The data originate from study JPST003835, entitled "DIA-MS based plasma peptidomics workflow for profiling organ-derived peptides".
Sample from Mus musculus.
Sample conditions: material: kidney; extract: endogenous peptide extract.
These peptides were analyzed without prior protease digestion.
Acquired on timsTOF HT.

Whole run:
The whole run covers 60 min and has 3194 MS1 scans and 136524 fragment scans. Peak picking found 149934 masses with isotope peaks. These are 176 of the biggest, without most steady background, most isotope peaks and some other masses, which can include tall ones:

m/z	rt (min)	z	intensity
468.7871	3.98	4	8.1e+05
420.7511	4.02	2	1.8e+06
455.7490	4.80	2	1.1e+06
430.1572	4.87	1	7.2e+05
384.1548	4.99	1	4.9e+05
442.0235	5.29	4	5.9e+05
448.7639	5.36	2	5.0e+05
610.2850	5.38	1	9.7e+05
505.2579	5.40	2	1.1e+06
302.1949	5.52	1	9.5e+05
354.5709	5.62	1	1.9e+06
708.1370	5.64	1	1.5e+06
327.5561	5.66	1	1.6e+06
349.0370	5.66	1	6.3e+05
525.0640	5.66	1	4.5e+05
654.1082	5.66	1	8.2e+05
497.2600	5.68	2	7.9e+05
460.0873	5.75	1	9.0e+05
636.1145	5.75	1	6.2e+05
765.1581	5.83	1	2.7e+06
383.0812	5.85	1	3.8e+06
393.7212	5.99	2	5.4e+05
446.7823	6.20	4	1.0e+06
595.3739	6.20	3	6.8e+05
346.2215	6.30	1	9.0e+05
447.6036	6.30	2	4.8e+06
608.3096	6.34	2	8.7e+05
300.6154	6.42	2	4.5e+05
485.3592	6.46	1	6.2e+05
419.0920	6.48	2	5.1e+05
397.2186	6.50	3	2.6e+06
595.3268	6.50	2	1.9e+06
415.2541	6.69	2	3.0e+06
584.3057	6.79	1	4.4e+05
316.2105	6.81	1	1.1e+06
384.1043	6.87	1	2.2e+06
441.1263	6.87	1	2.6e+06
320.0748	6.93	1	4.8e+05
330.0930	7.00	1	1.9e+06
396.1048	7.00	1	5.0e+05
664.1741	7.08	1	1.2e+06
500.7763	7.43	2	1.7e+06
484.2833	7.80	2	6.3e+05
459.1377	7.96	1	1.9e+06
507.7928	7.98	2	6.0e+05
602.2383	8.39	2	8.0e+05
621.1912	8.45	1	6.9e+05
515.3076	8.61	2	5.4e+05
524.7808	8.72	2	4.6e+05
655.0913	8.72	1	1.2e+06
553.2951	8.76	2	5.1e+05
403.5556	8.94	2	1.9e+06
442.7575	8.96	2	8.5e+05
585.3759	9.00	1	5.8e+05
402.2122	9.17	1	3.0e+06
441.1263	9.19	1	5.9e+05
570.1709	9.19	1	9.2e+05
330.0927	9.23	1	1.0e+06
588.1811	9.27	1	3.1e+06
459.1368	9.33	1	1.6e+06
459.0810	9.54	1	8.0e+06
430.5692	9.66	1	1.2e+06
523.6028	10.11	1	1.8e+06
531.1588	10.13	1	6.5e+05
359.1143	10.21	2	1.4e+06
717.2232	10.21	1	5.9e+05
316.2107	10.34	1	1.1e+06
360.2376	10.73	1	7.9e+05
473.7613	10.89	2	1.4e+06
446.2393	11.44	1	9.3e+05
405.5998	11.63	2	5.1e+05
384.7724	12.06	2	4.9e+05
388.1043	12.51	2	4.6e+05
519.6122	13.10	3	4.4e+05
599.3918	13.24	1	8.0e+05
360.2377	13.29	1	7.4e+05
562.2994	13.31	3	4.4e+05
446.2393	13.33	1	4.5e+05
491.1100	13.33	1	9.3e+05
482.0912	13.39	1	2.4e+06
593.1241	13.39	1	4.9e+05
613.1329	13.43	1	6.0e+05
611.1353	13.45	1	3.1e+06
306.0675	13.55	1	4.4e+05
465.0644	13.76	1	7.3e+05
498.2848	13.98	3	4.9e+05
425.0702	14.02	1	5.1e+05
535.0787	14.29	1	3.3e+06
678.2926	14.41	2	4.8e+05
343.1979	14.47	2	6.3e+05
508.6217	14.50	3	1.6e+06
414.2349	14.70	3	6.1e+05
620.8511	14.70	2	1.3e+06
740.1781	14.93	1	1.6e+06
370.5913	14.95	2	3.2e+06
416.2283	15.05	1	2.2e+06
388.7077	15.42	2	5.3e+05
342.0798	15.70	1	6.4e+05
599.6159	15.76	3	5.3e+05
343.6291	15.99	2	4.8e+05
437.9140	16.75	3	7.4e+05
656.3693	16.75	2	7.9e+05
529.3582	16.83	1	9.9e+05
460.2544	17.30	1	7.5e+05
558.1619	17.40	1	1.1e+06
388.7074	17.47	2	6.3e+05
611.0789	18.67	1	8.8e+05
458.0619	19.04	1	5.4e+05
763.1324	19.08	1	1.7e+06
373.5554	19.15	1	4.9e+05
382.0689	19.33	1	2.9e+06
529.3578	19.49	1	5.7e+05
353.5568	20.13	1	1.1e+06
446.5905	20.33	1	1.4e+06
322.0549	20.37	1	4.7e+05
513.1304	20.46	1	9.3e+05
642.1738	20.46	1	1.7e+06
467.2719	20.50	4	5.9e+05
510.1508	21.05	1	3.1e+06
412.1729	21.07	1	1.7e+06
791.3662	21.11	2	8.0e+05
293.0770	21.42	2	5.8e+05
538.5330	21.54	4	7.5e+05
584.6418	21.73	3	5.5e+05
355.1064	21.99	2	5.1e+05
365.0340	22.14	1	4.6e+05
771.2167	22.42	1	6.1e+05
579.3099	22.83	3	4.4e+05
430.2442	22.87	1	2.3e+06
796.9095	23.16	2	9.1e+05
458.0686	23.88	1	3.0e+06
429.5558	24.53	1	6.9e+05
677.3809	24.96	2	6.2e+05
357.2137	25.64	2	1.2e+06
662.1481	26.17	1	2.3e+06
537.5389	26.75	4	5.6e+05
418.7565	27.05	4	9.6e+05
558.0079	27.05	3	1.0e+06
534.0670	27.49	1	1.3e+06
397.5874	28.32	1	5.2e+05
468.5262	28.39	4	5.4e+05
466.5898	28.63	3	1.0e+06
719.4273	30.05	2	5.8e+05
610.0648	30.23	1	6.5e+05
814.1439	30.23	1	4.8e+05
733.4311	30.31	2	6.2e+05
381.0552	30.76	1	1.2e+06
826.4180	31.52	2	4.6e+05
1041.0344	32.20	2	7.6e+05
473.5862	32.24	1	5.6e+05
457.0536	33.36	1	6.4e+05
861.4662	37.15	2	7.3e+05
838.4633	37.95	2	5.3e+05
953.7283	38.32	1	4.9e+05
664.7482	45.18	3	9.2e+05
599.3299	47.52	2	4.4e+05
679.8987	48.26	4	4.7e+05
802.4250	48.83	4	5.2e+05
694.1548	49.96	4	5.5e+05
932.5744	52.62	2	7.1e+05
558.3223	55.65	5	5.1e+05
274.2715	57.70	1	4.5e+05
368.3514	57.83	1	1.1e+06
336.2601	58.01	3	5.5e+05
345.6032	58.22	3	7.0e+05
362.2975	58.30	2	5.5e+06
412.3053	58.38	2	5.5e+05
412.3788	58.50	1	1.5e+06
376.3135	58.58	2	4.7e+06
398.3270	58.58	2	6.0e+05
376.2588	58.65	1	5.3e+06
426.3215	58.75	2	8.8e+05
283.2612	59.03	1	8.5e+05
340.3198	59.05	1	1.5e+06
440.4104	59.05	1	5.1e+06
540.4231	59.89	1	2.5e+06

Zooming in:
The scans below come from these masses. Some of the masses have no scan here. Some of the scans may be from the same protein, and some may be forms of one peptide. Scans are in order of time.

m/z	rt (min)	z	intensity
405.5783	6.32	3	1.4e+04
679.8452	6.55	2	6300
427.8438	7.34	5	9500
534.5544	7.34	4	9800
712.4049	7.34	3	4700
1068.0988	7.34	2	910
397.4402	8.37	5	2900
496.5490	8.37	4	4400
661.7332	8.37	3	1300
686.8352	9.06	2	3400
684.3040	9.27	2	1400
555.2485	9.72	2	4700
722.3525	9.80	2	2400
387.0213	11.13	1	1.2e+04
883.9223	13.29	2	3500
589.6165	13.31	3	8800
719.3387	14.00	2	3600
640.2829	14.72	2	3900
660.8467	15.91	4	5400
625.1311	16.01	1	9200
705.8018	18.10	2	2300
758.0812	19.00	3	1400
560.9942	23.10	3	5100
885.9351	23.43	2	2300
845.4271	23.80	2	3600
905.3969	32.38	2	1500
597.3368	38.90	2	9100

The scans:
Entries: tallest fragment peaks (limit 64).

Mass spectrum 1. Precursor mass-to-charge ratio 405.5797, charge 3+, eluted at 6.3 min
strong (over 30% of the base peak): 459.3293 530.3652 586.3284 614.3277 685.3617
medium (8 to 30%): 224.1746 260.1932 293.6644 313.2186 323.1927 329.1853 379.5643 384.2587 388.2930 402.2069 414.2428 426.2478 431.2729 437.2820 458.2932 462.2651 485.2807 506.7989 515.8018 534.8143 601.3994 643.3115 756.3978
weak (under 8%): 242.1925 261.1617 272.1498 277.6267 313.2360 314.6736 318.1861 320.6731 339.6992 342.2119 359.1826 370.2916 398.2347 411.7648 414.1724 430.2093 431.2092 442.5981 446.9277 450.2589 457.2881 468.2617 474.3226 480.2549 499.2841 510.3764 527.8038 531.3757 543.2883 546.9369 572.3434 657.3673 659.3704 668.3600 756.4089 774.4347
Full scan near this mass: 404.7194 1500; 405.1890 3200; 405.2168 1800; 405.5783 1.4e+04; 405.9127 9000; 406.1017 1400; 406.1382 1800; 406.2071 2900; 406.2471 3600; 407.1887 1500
Ion assignments:
260.19 → y2
313.24 → a3
342.21 → internal AAAK
384.26 → internal AAKL
388.29 → y3
414.24 → internal IRSG
457.29 → a5
459.33 → y4
468.26 → b5-NH3
485.28 → b5
506.80 → y10-H2O++
515.80 → y10++
530.37 → y5
534.81 → b11++
572.34 → y11++
586.33 → a6
601.40 → y6
614.33 → b6
657.37 → a7
685.36 → b7
756.40 → b8
Ranked matches:
#1 AIRSGEAAAKLK | 99%

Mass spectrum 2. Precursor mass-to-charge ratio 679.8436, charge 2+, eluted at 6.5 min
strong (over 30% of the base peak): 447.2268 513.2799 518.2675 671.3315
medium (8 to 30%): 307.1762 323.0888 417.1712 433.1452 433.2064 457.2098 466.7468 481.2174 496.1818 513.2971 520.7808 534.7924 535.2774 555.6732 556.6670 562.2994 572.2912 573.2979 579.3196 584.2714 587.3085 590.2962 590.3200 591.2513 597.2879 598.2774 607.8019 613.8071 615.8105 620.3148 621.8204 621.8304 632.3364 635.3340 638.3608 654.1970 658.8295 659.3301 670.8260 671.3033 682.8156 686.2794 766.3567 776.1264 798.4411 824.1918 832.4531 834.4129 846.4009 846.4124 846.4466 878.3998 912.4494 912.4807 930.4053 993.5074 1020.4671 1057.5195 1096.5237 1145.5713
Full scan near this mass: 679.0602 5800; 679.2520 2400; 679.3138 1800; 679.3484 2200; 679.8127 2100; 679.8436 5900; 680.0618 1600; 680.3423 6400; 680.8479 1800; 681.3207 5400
Ion assignments:
447.23 → y4
457.21 → internal ANDR
481.22 → y9++
513.28 → b4
670.83 → precursor-H2O++
671.33 → precursor-NH3++
846.40 → y8
912.45 → b8
Ranked matches:
#1 RLQDVANDRGSQ | 85%
#2 none of these | 15%

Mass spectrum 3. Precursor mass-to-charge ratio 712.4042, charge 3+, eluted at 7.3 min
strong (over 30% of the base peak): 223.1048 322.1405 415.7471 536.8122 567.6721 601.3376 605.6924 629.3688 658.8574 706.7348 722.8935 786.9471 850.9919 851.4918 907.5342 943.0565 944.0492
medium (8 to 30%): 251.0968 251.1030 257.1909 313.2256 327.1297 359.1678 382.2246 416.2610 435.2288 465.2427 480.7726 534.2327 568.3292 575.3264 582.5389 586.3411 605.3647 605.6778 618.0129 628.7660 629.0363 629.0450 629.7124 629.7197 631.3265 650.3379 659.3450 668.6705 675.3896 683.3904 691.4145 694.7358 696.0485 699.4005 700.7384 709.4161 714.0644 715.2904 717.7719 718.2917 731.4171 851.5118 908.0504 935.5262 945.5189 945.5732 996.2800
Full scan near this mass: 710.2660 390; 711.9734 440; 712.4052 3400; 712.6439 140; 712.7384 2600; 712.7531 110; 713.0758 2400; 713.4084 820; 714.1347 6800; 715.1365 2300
Ion assignments:
223.10 → a2
251.10 → b2
313.23 → internal AIK
322.14 → b3
359.17 → y3-NH3
415.75 → y7++
435.23 → b4
536.81 → y9++
575.33 → y5
601.34 → y10++
629.04 → y16+++
629.37 → y16+++ iso1
650.34 → y11-NH3++
658.86 → y11++
683.39 → y17+++
691.41 → b6
706.73 → precursor-NH3+++
722.89 → y12++
731.42 → b12++
786.95 → y13++
850.99 → y14++
851.49 → y14++ iso1
907.53 → y15++
943.06 → y16++
Ranked matches:
#1 SYAIKKKDELERVAKSNR | 99%

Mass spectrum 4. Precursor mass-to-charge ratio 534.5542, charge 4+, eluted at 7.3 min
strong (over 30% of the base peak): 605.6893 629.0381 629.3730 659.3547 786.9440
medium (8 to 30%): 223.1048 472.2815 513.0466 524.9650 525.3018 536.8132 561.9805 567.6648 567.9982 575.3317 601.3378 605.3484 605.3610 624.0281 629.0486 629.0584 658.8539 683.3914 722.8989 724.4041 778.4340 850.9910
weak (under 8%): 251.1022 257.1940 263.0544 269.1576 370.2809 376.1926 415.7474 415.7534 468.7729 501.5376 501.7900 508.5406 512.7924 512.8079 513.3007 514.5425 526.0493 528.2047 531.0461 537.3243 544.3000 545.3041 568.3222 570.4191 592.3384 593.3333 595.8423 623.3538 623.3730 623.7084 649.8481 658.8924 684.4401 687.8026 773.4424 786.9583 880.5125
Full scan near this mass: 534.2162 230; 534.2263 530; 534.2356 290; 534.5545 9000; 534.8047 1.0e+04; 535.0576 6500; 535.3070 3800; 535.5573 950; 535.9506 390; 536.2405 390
The same neutral mass as scan 3, at another charge and at about the same time. Shared peaks include scan 3's y9++, y10++, y11++, y12++, y13++, y14++, y16+++ and y17+++.
Ion assignments:
223.10 → a2
251.10 → b2
370.28 → internal IKK
376.19 → y3
415.75 → y7++
524.97 → y13+++
525.30 → y13+++ iso1
536.81 → y9++
545.30 → b5-H2O
567.66 → y14+++
568.00 → y14+++ iso1
575.33 → y5
592.34 → y10-H2O++
601.34 → y10++
605.36 → y15+++
629.04 → y16+++
629.37 → y16+++ iso1
649.85 → y11-H2O++
658.85 → y11++
683.39 → y17+++
722.90 → y12++
778.43 → y13-NH3++
786.94 → y13++
850.99 → y14++
880.51 → b15++
Ranked matches:
#1 SYAIKKKDELERVAKSNR | 99%

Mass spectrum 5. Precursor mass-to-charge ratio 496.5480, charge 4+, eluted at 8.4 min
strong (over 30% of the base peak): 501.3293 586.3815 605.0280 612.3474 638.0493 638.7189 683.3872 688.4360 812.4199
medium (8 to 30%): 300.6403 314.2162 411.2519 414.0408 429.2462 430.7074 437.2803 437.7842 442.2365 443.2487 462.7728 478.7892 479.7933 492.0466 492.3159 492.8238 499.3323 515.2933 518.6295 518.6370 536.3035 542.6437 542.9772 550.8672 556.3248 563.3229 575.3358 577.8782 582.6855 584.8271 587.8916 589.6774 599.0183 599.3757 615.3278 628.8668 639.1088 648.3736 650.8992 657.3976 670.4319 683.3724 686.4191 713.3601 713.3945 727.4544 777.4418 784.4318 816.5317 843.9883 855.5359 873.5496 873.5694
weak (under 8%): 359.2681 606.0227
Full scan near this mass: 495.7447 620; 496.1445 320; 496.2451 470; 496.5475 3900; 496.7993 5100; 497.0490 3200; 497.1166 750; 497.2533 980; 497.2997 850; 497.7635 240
Ion assignments:
359.27 → y3
437.28 → y9++
442.24 → b9++
478.79 → y19++++
492.05 → precursor-H2O++++
492.32 → y10-H2O++
501.33 → y10++
515.29 → y16+++
550.87 → y11++
575.34 → b18+++
586.38 → y12++
605.03 → y18+++
612.35 → b6
638.05 → y19+++
648.37 → b13++
650.90 → y13++
670.43 → y7-H2O
683.39 → b7
686.42 → y14++
688.44 → y7
784.43 → a8
812.42 → b8
816.53 → y8
855.54 → y9-H2O
873.55 → y9
Ranked matches:
#1 AVLRGDAEAVKGKGSGKVLK | 99%

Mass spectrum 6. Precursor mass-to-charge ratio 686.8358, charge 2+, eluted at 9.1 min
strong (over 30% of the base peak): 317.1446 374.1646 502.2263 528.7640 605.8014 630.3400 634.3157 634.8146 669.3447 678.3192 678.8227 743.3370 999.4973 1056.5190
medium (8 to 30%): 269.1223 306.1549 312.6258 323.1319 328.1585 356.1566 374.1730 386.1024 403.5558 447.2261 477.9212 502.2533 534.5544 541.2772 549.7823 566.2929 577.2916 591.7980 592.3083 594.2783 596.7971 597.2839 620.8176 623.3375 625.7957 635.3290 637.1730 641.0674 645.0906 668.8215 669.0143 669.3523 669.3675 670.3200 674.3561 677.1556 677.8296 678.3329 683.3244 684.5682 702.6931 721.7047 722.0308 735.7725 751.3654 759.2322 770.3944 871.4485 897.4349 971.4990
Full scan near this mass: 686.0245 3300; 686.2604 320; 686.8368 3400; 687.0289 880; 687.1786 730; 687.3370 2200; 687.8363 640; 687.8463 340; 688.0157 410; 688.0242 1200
Ion assignments:
269.12 → internal GPGG
306.15 → b3
317.14 → y4
356.16 → y5-H2O
374.16 → y5
502.23 → y6
528.76 → b12++
577.29 → b13++
594.28 → y14-NH3++
596.80 → b14-H2O++
597.28 → b14-NH3++
605.80 → b14++
625.80 → b15-NH3++
630.34 → b7
634.32 → b15++
634.81 → b15++ iso1
669.34 → b8-H2O
677.83 → precursor-H2O++
678.32 → precursor-NH3++
678.33 → precursor-H2O++ iso1
678.82 → precursor-NH3++ iso1
743.34 → y9
871.45 → b10
971.50 → a11
999.50 → b11
1056.52 → b12
Ranked matches:
#1 APHPGAVGPSQGPGGS | 99%

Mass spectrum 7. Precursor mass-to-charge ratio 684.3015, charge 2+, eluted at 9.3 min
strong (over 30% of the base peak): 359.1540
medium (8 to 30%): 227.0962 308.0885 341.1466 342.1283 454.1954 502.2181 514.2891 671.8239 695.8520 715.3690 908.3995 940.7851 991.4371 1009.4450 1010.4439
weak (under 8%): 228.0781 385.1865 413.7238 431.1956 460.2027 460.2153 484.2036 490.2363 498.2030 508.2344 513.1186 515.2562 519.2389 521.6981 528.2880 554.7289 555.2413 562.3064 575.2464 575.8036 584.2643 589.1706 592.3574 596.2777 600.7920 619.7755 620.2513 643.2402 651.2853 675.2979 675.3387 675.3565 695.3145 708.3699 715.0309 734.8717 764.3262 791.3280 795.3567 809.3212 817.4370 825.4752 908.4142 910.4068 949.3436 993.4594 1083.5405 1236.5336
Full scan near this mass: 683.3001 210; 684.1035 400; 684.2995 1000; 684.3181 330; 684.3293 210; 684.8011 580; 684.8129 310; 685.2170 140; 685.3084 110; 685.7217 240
Ion assignments:
341.15 → y3-H2O
342.13 → y3-NH3
359.15 → y3
460.20 → y4
490.24 → b4-H2O
508.23 → b4
675.30 → precursor-H2O++
791.33 → b7-H2O
809.32 → b7
908.40 → b8
991.44 → b9-H2O
1009.45 → b9
1010.44 → b9 iso1
Ranked matches:
#1 KDYTGEDVTPEN | 90%

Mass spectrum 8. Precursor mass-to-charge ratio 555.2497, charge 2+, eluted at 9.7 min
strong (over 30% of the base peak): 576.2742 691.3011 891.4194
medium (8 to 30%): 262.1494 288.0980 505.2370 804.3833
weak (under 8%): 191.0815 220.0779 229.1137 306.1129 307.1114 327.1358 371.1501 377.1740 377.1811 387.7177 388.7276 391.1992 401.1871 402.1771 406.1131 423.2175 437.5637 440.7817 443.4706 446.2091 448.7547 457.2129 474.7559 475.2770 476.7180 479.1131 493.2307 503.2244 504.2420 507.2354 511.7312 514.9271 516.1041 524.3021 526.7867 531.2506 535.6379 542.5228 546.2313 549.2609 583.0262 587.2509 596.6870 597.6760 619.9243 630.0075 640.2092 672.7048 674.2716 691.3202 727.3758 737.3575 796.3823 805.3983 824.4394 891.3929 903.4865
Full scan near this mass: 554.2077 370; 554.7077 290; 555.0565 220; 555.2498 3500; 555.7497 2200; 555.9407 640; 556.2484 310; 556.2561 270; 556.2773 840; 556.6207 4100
Ion assignments:
191.08 → a2
262.15 → y2
288.10 → b3-H2O
306.11 → b3
377.18 → y3
401.19 → b4-H2O
446.21 → y8++
503.22 → y9-NH3++
505.24 → y4
511.73 → y9++
576.27 → y5
587.25 → b6-H2O
674.27 → y6-NH3
691.30 → y6
804.38 → y7
891.42 → y8
Ranked matches:
#1 SMSIDAQDSR | 99%

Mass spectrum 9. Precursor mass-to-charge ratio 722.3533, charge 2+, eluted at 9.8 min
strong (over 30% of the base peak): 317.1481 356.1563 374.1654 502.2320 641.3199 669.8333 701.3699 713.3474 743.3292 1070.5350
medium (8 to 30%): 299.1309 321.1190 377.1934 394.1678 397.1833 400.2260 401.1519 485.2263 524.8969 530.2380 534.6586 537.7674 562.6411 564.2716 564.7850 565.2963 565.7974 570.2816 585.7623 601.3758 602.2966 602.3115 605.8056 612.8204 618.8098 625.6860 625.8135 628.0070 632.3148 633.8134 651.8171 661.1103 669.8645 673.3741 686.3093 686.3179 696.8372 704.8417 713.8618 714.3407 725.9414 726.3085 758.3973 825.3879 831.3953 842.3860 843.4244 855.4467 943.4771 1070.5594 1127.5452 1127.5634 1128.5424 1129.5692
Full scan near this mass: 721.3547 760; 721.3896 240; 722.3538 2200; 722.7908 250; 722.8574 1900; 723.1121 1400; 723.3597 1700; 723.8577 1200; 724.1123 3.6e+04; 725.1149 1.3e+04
Compared with scan 6, the neutral mass is about 71.04 Da heavier. Shared peaks include that scan's y4, y5, y6 and y9. Moved by the same mass, divided by the ion's charge: that scan's b3 to 377.19 (b4 here), b7 to 701.37 (b8 here), b11 to 1070.54 (b12 here), b12 to 1127.56 (b13 here), b13++ to 612.82 (b14++ here).
Ion assignments:
299.13 → y4-H2O
317.15 → y4
356.16 → y5-H2O
374.17 → y5
377.19 → b4
502.23 → y6
602.31 → b7
612.82 → b14++
632.31 → b15-H2O++
641.32 → b15++
669.83 → b16++
673.37 → a8
686.31 → y8
701.37 → b8
713.35 → precursor-H2O++
726.31 → y9-NH3
743.33 → y9
758.40 → b9
825.39 → y10-NH3
842.39 → y10
855.45 → b10
1070.54 → b12
1127.56 → b13
Ranked matches:
#1 AAPHPGAVGPSQGPGGS | 99%

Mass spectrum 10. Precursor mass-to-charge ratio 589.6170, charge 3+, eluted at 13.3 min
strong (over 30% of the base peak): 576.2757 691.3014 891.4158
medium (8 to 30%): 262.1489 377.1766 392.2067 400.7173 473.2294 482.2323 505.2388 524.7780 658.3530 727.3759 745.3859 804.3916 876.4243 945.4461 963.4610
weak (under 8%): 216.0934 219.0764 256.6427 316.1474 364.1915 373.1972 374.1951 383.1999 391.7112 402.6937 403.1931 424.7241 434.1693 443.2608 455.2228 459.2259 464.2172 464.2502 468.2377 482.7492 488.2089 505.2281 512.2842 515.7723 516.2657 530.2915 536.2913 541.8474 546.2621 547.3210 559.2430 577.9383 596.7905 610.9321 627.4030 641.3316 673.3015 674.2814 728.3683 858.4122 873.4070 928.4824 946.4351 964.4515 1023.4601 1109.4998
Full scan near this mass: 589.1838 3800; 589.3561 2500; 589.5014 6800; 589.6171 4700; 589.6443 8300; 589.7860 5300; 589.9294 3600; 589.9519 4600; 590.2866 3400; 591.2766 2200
Relative to scan 8, the neutral mass is about 657.34 Da heavier. Recurring here: that scan's y2, y3, y4, y5, y6, y7 and y8. Shifted by that mass: that scan's b3 to 963.46 (b10 here).
Ion assignments:
256.64 → b6-H2O++
262.15 → y2
364.19 → b8-H2O++
373.20 → b8++
377.18 → y3
402.69 → y7++
434.17 → internal SQSM
443.26 → b5
473.23 → b10-H2O++
482.23 → b10++
488.21 → y4-NH3
505.24 → y4
512.28 → b6-H2O
530.29 → b6
559.24 → y5-NH3
576.28 → y5
641.33 → b7-NH3
658.35 → b7
673.30 → y6-H2O
674.28 → y6-NH3
691.30 → y6
727.38 → b8-H2O
728.37 → b8-NH3
745.39 → b8
804.39 → y7
858.41 → b9-H2O
873.41 → y8-H2O
876.42 → b9
891.42 → y8
945.45 → b10-H2O
946.44 → b10-NH3
963.46 → b10
1109.50 → y10
Ranked matches:
#1 GKSGLSQSMSIDAQDSR | 99%

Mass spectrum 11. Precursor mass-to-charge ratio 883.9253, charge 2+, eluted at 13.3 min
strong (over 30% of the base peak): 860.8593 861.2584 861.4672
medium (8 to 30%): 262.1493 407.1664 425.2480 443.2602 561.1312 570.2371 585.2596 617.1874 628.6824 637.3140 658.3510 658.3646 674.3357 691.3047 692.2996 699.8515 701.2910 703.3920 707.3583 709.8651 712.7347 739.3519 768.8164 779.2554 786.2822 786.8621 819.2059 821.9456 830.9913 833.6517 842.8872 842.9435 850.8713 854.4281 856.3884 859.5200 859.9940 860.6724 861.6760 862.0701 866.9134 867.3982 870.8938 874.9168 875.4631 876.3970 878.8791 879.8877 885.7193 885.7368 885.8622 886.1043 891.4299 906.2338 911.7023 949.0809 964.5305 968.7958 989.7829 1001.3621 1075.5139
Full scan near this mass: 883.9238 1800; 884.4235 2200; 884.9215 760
Same neutral mass as scan 10, at another charge and at about the same time. Shared peaks include that scan's b5, b7, y2, y6 and y8.
Ion assignments:
262.15 → y2
425.25 → b5-H2O
443.26 → b5
658.35 → b7
691.30 → y6
874.92 → precursor-H2O++
891.43 → y8
Ranked matches:
#1 GKSGLSQSMSIDAQDSR | 90%

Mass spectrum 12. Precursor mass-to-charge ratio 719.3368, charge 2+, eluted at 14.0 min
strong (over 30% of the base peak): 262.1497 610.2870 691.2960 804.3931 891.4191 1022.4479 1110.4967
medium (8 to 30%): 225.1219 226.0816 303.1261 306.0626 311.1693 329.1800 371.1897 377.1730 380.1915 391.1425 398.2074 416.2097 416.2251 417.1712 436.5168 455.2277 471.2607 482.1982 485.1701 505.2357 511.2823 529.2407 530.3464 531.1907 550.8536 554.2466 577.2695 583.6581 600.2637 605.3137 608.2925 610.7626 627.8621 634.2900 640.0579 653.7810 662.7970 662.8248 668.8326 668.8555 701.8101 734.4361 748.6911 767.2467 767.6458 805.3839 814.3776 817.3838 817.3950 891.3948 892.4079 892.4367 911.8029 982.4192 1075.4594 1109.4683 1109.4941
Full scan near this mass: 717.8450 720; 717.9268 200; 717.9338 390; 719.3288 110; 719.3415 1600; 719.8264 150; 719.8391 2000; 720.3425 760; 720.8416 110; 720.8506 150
Compared with scan 8, this peptide measures about 328.17 Da heavier. The peaks in common include that scan's y2, y3, y4, y6, y7 and y8. Moved by the same mass: scan 8's b3 to 634.29 (b6 here).
Ion assignments:
262.15 → y2
311.17 → b3-H2O
329.18 → b3
377.17 → y3
398.21 → b4-H2O
416.21 → b4
505.24 → y4
529.24 → b5-H2O
610.76 → y11-NH3++
634.29 → b6
653.78 → y12-H2O++
662.80 → y12++
691.30 → y6
804.39 → y7
891.42 → y8
1022.45 → y9
1109.49 → y10
Ranked matches:
#1 LSQSMSIDAQDSR | 99%

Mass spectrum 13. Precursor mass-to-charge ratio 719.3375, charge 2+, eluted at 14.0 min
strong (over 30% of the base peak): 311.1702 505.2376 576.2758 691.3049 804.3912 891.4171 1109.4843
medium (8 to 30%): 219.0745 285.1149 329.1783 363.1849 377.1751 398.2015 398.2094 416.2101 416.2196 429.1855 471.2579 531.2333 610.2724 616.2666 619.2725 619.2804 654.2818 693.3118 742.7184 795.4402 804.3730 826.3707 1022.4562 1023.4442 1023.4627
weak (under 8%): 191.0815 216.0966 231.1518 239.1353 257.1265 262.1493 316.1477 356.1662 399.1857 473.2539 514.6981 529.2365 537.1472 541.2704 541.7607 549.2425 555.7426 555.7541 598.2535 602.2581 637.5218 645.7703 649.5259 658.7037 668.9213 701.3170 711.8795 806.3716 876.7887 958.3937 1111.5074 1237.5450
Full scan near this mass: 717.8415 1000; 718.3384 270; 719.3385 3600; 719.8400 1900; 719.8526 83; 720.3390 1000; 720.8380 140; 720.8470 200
The same precursor as scan 12 and at about the same time. The peaks in common include scan 12's y2, y3, y4, y6, y7, y8, y9 and y10.
Ion assignments:
216.10 → internal SQ
262.15 → y2
311.17 → b3-H2O
316.15 → internal SID
329.18 → b3
377.18 → y3
398.20 → b4-H2O
399.19 → b4-NH3
416.21 → b4
505.24 → y4
529.24 → b5-H2O
576.28 → y5
610.27 → y11-H2O++
616.27 → b6-H2O
619.28 → y11++
654.28 → y12-NH3++
691.30 → y6
804.39 → y7
891.42 → y8
1022.46 → y9
1023.46 → y9 iso1
1109.48 → y10
1237.55 → y11
Ranked matches:
#1 LSQSMSIDAQDSR | 99%

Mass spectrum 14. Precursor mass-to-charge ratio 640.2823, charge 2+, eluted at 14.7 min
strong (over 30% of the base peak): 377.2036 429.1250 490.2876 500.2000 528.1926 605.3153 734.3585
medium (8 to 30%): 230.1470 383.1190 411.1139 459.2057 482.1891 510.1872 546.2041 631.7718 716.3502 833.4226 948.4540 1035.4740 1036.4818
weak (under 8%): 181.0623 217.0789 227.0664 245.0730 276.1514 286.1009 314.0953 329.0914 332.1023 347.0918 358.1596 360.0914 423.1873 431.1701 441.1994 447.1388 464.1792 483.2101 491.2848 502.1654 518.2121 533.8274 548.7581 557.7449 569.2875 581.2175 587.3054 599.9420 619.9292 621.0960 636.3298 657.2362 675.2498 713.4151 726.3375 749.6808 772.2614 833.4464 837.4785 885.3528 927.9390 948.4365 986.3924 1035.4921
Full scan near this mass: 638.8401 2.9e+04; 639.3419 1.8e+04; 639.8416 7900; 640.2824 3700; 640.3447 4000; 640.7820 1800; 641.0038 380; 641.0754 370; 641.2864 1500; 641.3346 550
Ion assignments:
217.08 → a2
227.07 → b2-H2O
245.07 → b2
276.15 → y2
314.10 → b3-H2O
332.10 → b3
358.16 → internal EDL
377.20 → y3
429.13 → b4-H2O
447.14 → b4
459.21 → internal EDLT
490.29 → y4
518.21 → a5
528.19 → b5-H2O
546.20 → b5
557.74 → b10-H2O++
587.31 → y5-H2O
605.32 → y5
631.77 → precursor-NH3++
657.24 → b6-H2O
675.25 → b6
716.35 → y6-H2O
734.36 → y6
772.26 → b7-H2O
833.42 → y7
885.35 → b8-H2O
948.45 → y8
986.39 → b9-H2O
1035.49 → y9
Ranked matches:
#1 EDSDVEDLTKE | 99%

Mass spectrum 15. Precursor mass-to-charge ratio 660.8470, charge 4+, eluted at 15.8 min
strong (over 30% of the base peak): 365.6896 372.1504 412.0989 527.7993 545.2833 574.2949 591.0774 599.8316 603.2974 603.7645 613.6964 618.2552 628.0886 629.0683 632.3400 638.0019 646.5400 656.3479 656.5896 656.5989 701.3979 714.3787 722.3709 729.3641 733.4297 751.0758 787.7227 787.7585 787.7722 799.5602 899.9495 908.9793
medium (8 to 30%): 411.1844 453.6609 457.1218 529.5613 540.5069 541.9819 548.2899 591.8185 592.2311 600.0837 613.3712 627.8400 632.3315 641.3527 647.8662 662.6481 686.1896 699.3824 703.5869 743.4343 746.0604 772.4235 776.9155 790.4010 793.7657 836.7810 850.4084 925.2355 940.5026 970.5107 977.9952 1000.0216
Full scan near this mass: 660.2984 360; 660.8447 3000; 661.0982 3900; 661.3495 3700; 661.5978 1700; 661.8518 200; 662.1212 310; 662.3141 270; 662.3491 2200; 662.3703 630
Ion assignments:
372.15 → y3-H2O
545.28 → b4
638.00 → y18+++
656.35 → precursor-H2O++++
656.59 → precursor-NH3++++
656.60 → precursor-H2O++++ iso1
729.36 → b6
751.08 → b21+++
793.77 → b22+++
1000.02 → y19++
Ranked matches:
#1 QRPYPSPGAVLRANAEASRTKQQD | 60%
#2 none of these | 40%

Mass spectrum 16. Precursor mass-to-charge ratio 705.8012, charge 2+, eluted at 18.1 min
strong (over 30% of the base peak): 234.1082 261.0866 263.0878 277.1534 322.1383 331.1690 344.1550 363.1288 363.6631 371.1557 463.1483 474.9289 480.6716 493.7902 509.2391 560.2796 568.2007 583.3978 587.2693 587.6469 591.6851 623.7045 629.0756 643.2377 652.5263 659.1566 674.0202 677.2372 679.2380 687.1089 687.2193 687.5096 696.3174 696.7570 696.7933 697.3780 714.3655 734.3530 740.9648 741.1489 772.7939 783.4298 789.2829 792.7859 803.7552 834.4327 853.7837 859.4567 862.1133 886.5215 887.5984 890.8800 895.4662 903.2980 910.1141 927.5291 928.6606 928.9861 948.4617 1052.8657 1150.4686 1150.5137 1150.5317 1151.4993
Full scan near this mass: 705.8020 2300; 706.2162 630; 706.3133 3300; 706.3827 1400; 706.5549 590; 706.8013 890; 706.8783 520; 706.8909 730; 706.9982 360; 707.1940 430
Compared with scan 14, the neutral mass is about 131.04 Da heavier. Recurring here: that scan's y6 and y8. Moved by the same mass: that scan's b3 to 463.15 (b4 here), b5 to 677.24 (b6 here).
Ion assignments:
261.09 → b2
463.15 → b4
509.24 → y9-H2O++
677.24 → b6
696.79 → precursor-H2O++
734.35 → y6
903.30 → b8-H2O
948.46 → y8
1150.51 → y10
Ranked matches:
#1 MEDSDVEDLTKE | 90%

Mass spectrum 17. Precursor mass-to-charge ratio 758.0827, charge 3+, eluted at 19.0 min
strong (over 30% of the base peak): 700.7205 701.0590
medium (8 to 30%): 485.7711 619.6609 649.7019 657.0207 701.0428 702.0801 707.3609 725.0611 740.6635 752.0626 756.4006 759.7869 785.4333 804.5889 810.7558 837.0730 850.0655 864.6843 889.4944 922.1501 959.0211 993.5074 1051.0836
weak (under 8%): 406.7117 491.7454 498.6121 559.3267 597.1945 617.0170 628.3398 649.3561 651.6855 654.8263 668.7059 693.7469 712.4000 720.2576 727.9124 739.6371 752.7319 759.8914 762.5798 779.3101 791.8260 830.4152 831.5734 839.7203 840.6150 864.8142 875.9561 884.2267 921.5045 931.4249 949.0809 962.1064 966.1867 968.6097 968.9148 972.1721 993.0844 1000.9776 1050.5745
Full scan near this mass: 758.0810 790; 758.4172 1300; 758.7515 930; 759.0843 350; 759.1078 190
Ion assignments:
628.34 → y5
700.72 → y19+++
701.06 → y19+++ iso1
712.40 → y12++
756.40 → y6
889.49 → y15++
1050.57 → y19++
1051.08 → y19++ iso1
Ranked matches:
#1 TAPGPAPKEPTIKEVQRDPQL | 90%

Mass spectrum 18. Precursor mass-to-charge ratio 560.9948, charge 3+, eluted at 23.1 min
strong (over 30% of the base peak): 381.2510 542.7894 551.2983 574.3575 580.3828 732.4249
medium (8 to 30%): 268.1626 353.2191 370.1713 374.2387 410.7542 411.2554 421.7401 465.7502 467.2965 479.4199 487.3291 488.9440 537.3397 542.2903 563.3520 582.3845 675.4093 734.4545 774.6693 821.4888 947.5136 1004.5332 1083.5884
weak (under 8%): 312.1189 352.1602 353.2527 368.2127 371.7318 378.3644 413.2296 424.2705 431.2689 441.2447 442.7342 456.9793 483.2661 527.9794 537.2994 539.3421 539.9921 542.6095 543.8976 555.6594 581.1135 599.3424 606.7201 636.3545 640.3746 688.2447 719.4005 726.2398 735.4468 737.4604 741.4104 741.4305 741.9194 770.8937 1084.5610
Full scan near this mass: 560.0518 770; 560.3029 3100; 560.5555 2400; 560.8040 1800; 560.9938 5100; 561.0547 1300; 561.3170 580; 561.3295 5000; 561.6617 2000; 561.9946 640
Ion assignments:
370.17 → internal PGSQ
374.24 → y3
381.25 → internal PVAL
421.74 → y8-H2O++
465.75 → y9-NH3++
467.30 → b5
487.33 → y4
542.29 → y11-H2O++
542.79 → y11-NH3++
551.30 → y11++
563.35 → b6-NH3
574.36 → y5
580.38 → b6
675.41 → y6
732.42 → y7
734.45 → b8
741.41 → y15++
821.49 → b9
947.51 → y9
1004.53 → y10
1083.59 → y11-H2O
1084.56 → y11-NH3
Ranked matches:
#1 AKPVALPGSQGTSLNLK | 99%

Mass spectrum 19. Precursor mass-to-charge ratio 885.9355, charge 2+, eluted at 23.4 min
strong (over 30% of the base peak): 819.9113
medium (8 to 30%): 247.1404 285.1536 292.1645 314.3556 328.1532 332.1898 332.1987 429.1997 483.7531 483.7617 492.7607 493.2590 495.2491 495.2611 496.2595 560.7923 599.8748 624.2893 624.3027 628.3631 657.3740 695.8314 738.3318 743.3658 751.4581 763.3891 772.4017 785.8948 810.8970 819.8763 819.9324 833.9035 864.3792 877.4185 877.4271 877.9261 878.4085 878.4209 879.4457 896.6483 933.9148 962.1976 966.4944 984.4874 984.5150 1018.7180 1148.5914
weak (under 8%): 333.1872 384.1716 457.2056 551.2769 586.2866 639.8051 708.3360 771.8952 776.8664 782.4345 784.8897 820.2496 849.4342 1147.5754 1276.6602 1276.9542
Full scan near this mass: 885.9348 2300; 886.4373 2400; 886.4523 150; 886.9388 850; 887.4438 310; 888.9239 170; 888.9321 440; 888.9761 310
Ion assignments:
328.15 → b3
332.19 → y3
429.20 → b4
483.75 → b9-H2O++
492.76 → b9++
495.26 → y4
624.30 → y5
743.37 → b7
763.39 → y13-NH3++
771.90 → y13++
772.40 → y13++ iso1
810.90 → b14-H2O++
819.91 → b14++
877.43 → precursor-NH3++
877.93 → precursor-NH3++ iso1
878.42 → precursor-NH3++ iso2
966.49 → b9-H2O
984.52 → b9
1147.58 → b10
Ranked matches:
#1 [+42.0106]-ADVTARSLQYEYKAN | 99%

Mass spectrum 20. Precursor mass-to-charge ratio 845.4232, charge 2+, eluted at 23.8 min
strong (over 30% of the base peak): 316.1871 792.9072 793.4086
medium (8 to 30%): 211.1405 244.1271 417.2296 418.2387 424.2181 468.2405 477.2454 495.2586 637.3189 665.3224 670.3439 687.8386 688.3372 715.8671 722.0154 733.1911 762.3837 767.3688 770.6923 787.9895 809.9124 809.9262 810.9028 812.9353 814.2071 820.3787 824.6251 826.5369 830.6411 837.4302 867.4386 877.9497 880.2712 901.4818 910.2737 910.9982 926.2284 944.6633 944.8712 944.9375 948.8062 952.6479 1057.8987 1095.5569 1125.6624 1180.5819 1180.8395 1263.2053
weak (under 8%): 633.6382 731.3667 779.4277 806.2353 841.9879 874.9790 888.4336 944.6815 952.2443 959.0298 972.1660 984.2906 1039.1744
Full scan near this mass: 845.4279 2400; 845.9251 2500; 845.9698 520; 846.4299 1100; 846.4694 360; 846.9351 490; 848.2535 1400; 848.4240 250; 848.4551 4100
Ion assignments:
316.19 → y3
417.23 → y4
424.22 → b5
477.25 → b6-H2O
495.26 → b6
637.32 → b13++
665.32 → b8-H2O
687.84 → b14++
688.34 → b14++ iso1
792.91 → b16++
793.41 → b16++ iso1
809.91 → y16++
Ranked matches:
#1 APPSAASTFSREATPLS | 90%

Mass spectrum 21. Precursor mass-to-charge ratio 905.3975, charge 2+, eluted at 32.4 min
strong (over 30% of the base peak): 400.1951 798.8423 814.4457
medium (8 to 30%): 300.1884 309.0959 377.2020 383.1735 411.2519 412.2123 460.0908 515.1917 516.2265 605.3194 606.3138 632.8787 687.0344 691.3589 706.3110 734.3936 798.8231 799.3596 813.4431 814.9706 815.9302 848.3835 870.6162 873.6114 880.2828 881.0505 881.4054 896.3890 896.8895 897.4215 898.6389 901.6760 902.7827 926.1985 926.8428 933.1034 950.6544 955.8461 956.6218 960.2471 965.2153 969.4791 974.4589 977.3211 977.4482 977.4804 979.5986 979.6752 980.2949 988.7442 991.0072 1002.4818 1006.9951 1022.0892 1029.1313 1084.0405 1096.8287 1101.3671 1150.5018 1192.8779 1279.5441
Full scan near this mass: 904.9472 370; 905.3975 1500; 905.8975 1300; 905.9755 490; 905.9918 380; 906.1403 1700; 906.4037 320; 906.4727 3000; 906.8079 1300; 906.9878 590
Ion assignments:
377.20 → y3
383.17 → b3-NH3
400.20 → b3
605.32 → y5
798.84 → y13++
896.39 → precursor-H2O++
896.89 → precursor-NH3++
1150.50 → y10
1279.54 → y11
Ranked matches:
#1 VNWMEDSDVEDLTKE | 90%

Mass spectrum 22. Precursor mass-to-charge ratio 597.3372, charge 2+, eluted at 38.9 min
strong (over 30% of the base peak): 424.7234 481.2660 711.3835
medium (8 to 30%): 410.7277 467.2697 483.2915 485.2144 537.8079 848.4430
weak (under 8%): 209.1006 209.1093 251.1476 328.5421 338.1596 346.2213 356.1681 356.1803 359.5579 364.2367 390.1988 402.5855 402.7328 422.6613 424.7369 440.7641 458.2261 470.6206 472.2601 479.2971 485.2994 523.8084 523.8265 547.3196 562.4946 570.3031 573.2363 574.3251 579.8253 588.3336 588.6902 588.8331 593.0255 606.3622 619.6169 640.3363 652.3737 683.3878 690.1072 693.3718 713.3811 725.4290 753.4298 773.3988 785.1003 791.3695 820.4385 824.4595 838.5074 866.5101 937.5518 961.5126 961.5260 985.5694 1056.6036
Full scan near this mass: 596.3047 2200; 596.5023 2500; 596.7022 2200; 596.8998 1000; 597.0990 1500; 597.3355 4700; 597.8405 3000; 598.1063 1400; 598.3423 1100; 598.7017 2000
Ion assignments:
209.10 → b2
251.15 → internal IH
338.16 → b3-H2O
356.17 → b3
364.24 → internal IIH
390.20 → internal FEI
424.72 → b7++
472.26 → b8-H2O++
481.27 → b8++
483.29 → y4
485.21 → b4
537.81 → b9++
588.33 → precursor-H2O++
683.39 → a6
693.37 → b6-H2O
711.38 → b6
838.51 → y7
848.44 → b7
961.53 → b8
985.57 → y8
1056.60 → y9
Ranked matches:
#1 HAFEIIHLLT | 99%

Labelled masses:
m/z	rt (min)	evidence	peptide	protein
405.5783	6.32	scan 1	AIRSGEAAAKLK	Cobll1
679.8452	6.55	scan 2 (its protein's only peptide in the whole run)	RLQDVANDRGSQ	Rbl2 (rests on one peptide)
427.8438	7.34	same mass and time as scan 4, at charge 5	SYAIKKKDELERVAKSNR	Rps5
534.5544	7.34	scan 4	SYAIKKKDELERVAKSNR	Rps5
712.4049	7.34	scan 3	SYAIKKKDELERVAKSNR	Rps5
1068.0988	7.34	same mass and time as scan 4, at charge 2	SYAIKKKDELERVAKSNR	Rps5
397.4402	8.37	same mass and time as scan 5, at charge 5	AVLRGDAEAVKGKGSGKVLK	Lgmn
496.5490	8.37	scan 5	AVLRGDAEAVKGKGSGKVLK	Lgmn
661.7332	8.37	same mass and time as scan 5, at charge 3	AVLRGDAEAVKGKGSGKVLK	Lgmn
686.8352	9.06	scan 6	APHPGAVGPSQGPGGS	Plekhg2
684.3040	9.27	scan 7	KDYTGEDVTPEN	Lgmn
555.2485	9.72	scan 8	SMSIDAQDSR	Cobll1
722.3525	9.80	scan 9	AAPHPGAVGPSQGPGGS	Plekhg2
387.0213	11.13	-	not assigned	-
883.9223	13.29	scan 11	GKSGLSQSMSIDAQDSR	Cobll1
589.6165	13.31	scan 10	GKSGLSQSMSIDAQDSR	Cobll1
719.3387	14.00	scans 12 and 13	LSQSMSIDAQDSR	Cobll1
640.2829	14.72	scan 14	EDSDVEDLTKE	Lgmn
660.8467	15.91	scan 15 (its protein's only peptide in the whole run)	QRPYPSPGAVLRANAEASRTKQQD (uncertain)	Pqbp1, if the peptide is right (rests on one peptide)
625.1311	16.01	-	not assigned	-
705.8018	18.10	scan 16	MEDSDVEDLTKE	Lgmn
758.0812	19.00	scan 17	TAPGPAPKEPTIKEVQRDPQL	Cobll1
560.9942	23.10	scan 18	AKPVALPGSQGTSLNLK	Cobll1
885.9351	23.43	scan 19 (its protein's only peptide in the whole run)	[+42.0106]-ADVTARSLQYEYKAN	Snrnp200 (rests on one peptide)
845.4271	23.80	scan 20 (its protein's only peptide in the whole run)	APPSAASTFSREATPLS	Synpo (rests on one peptide)
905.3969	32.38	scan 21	VNWMEDSDVEDLTKE	Lgmn
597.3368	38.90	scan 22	HAFEIIHLLT	Rps5

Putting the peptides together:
- Scans 1, 8, 10, 11, 12, 13, 17 and 18: 6 peptides of Cordon-bleu protein-like 1 (Cobll1, Q3UMF0). These scans cover residues 972-992, 1098-1114, 1233-1244 and 1257-1273 of its 1273 residues.
- Scans 3, 4 and 22: 2 peptides of Small ribosomal subunit protein uS7 (Rps5, P97461). These scans cover residues 95-104 and 187-204 of its 204 residues.
- Scans 5, 7, 14, 16 and 21: 5 peptides of Legumain (Lgmn, O89017). These scans cover residues 103-114, 117-136 and 237-251 of its 435 residues.
- Scans 6 and 9: 2 peptides of Pleckstrin homology domain-containing family G member 2 (Plekhg2, Q6KAU7). These scans cover residues 1324-1340 of its 1340 residues.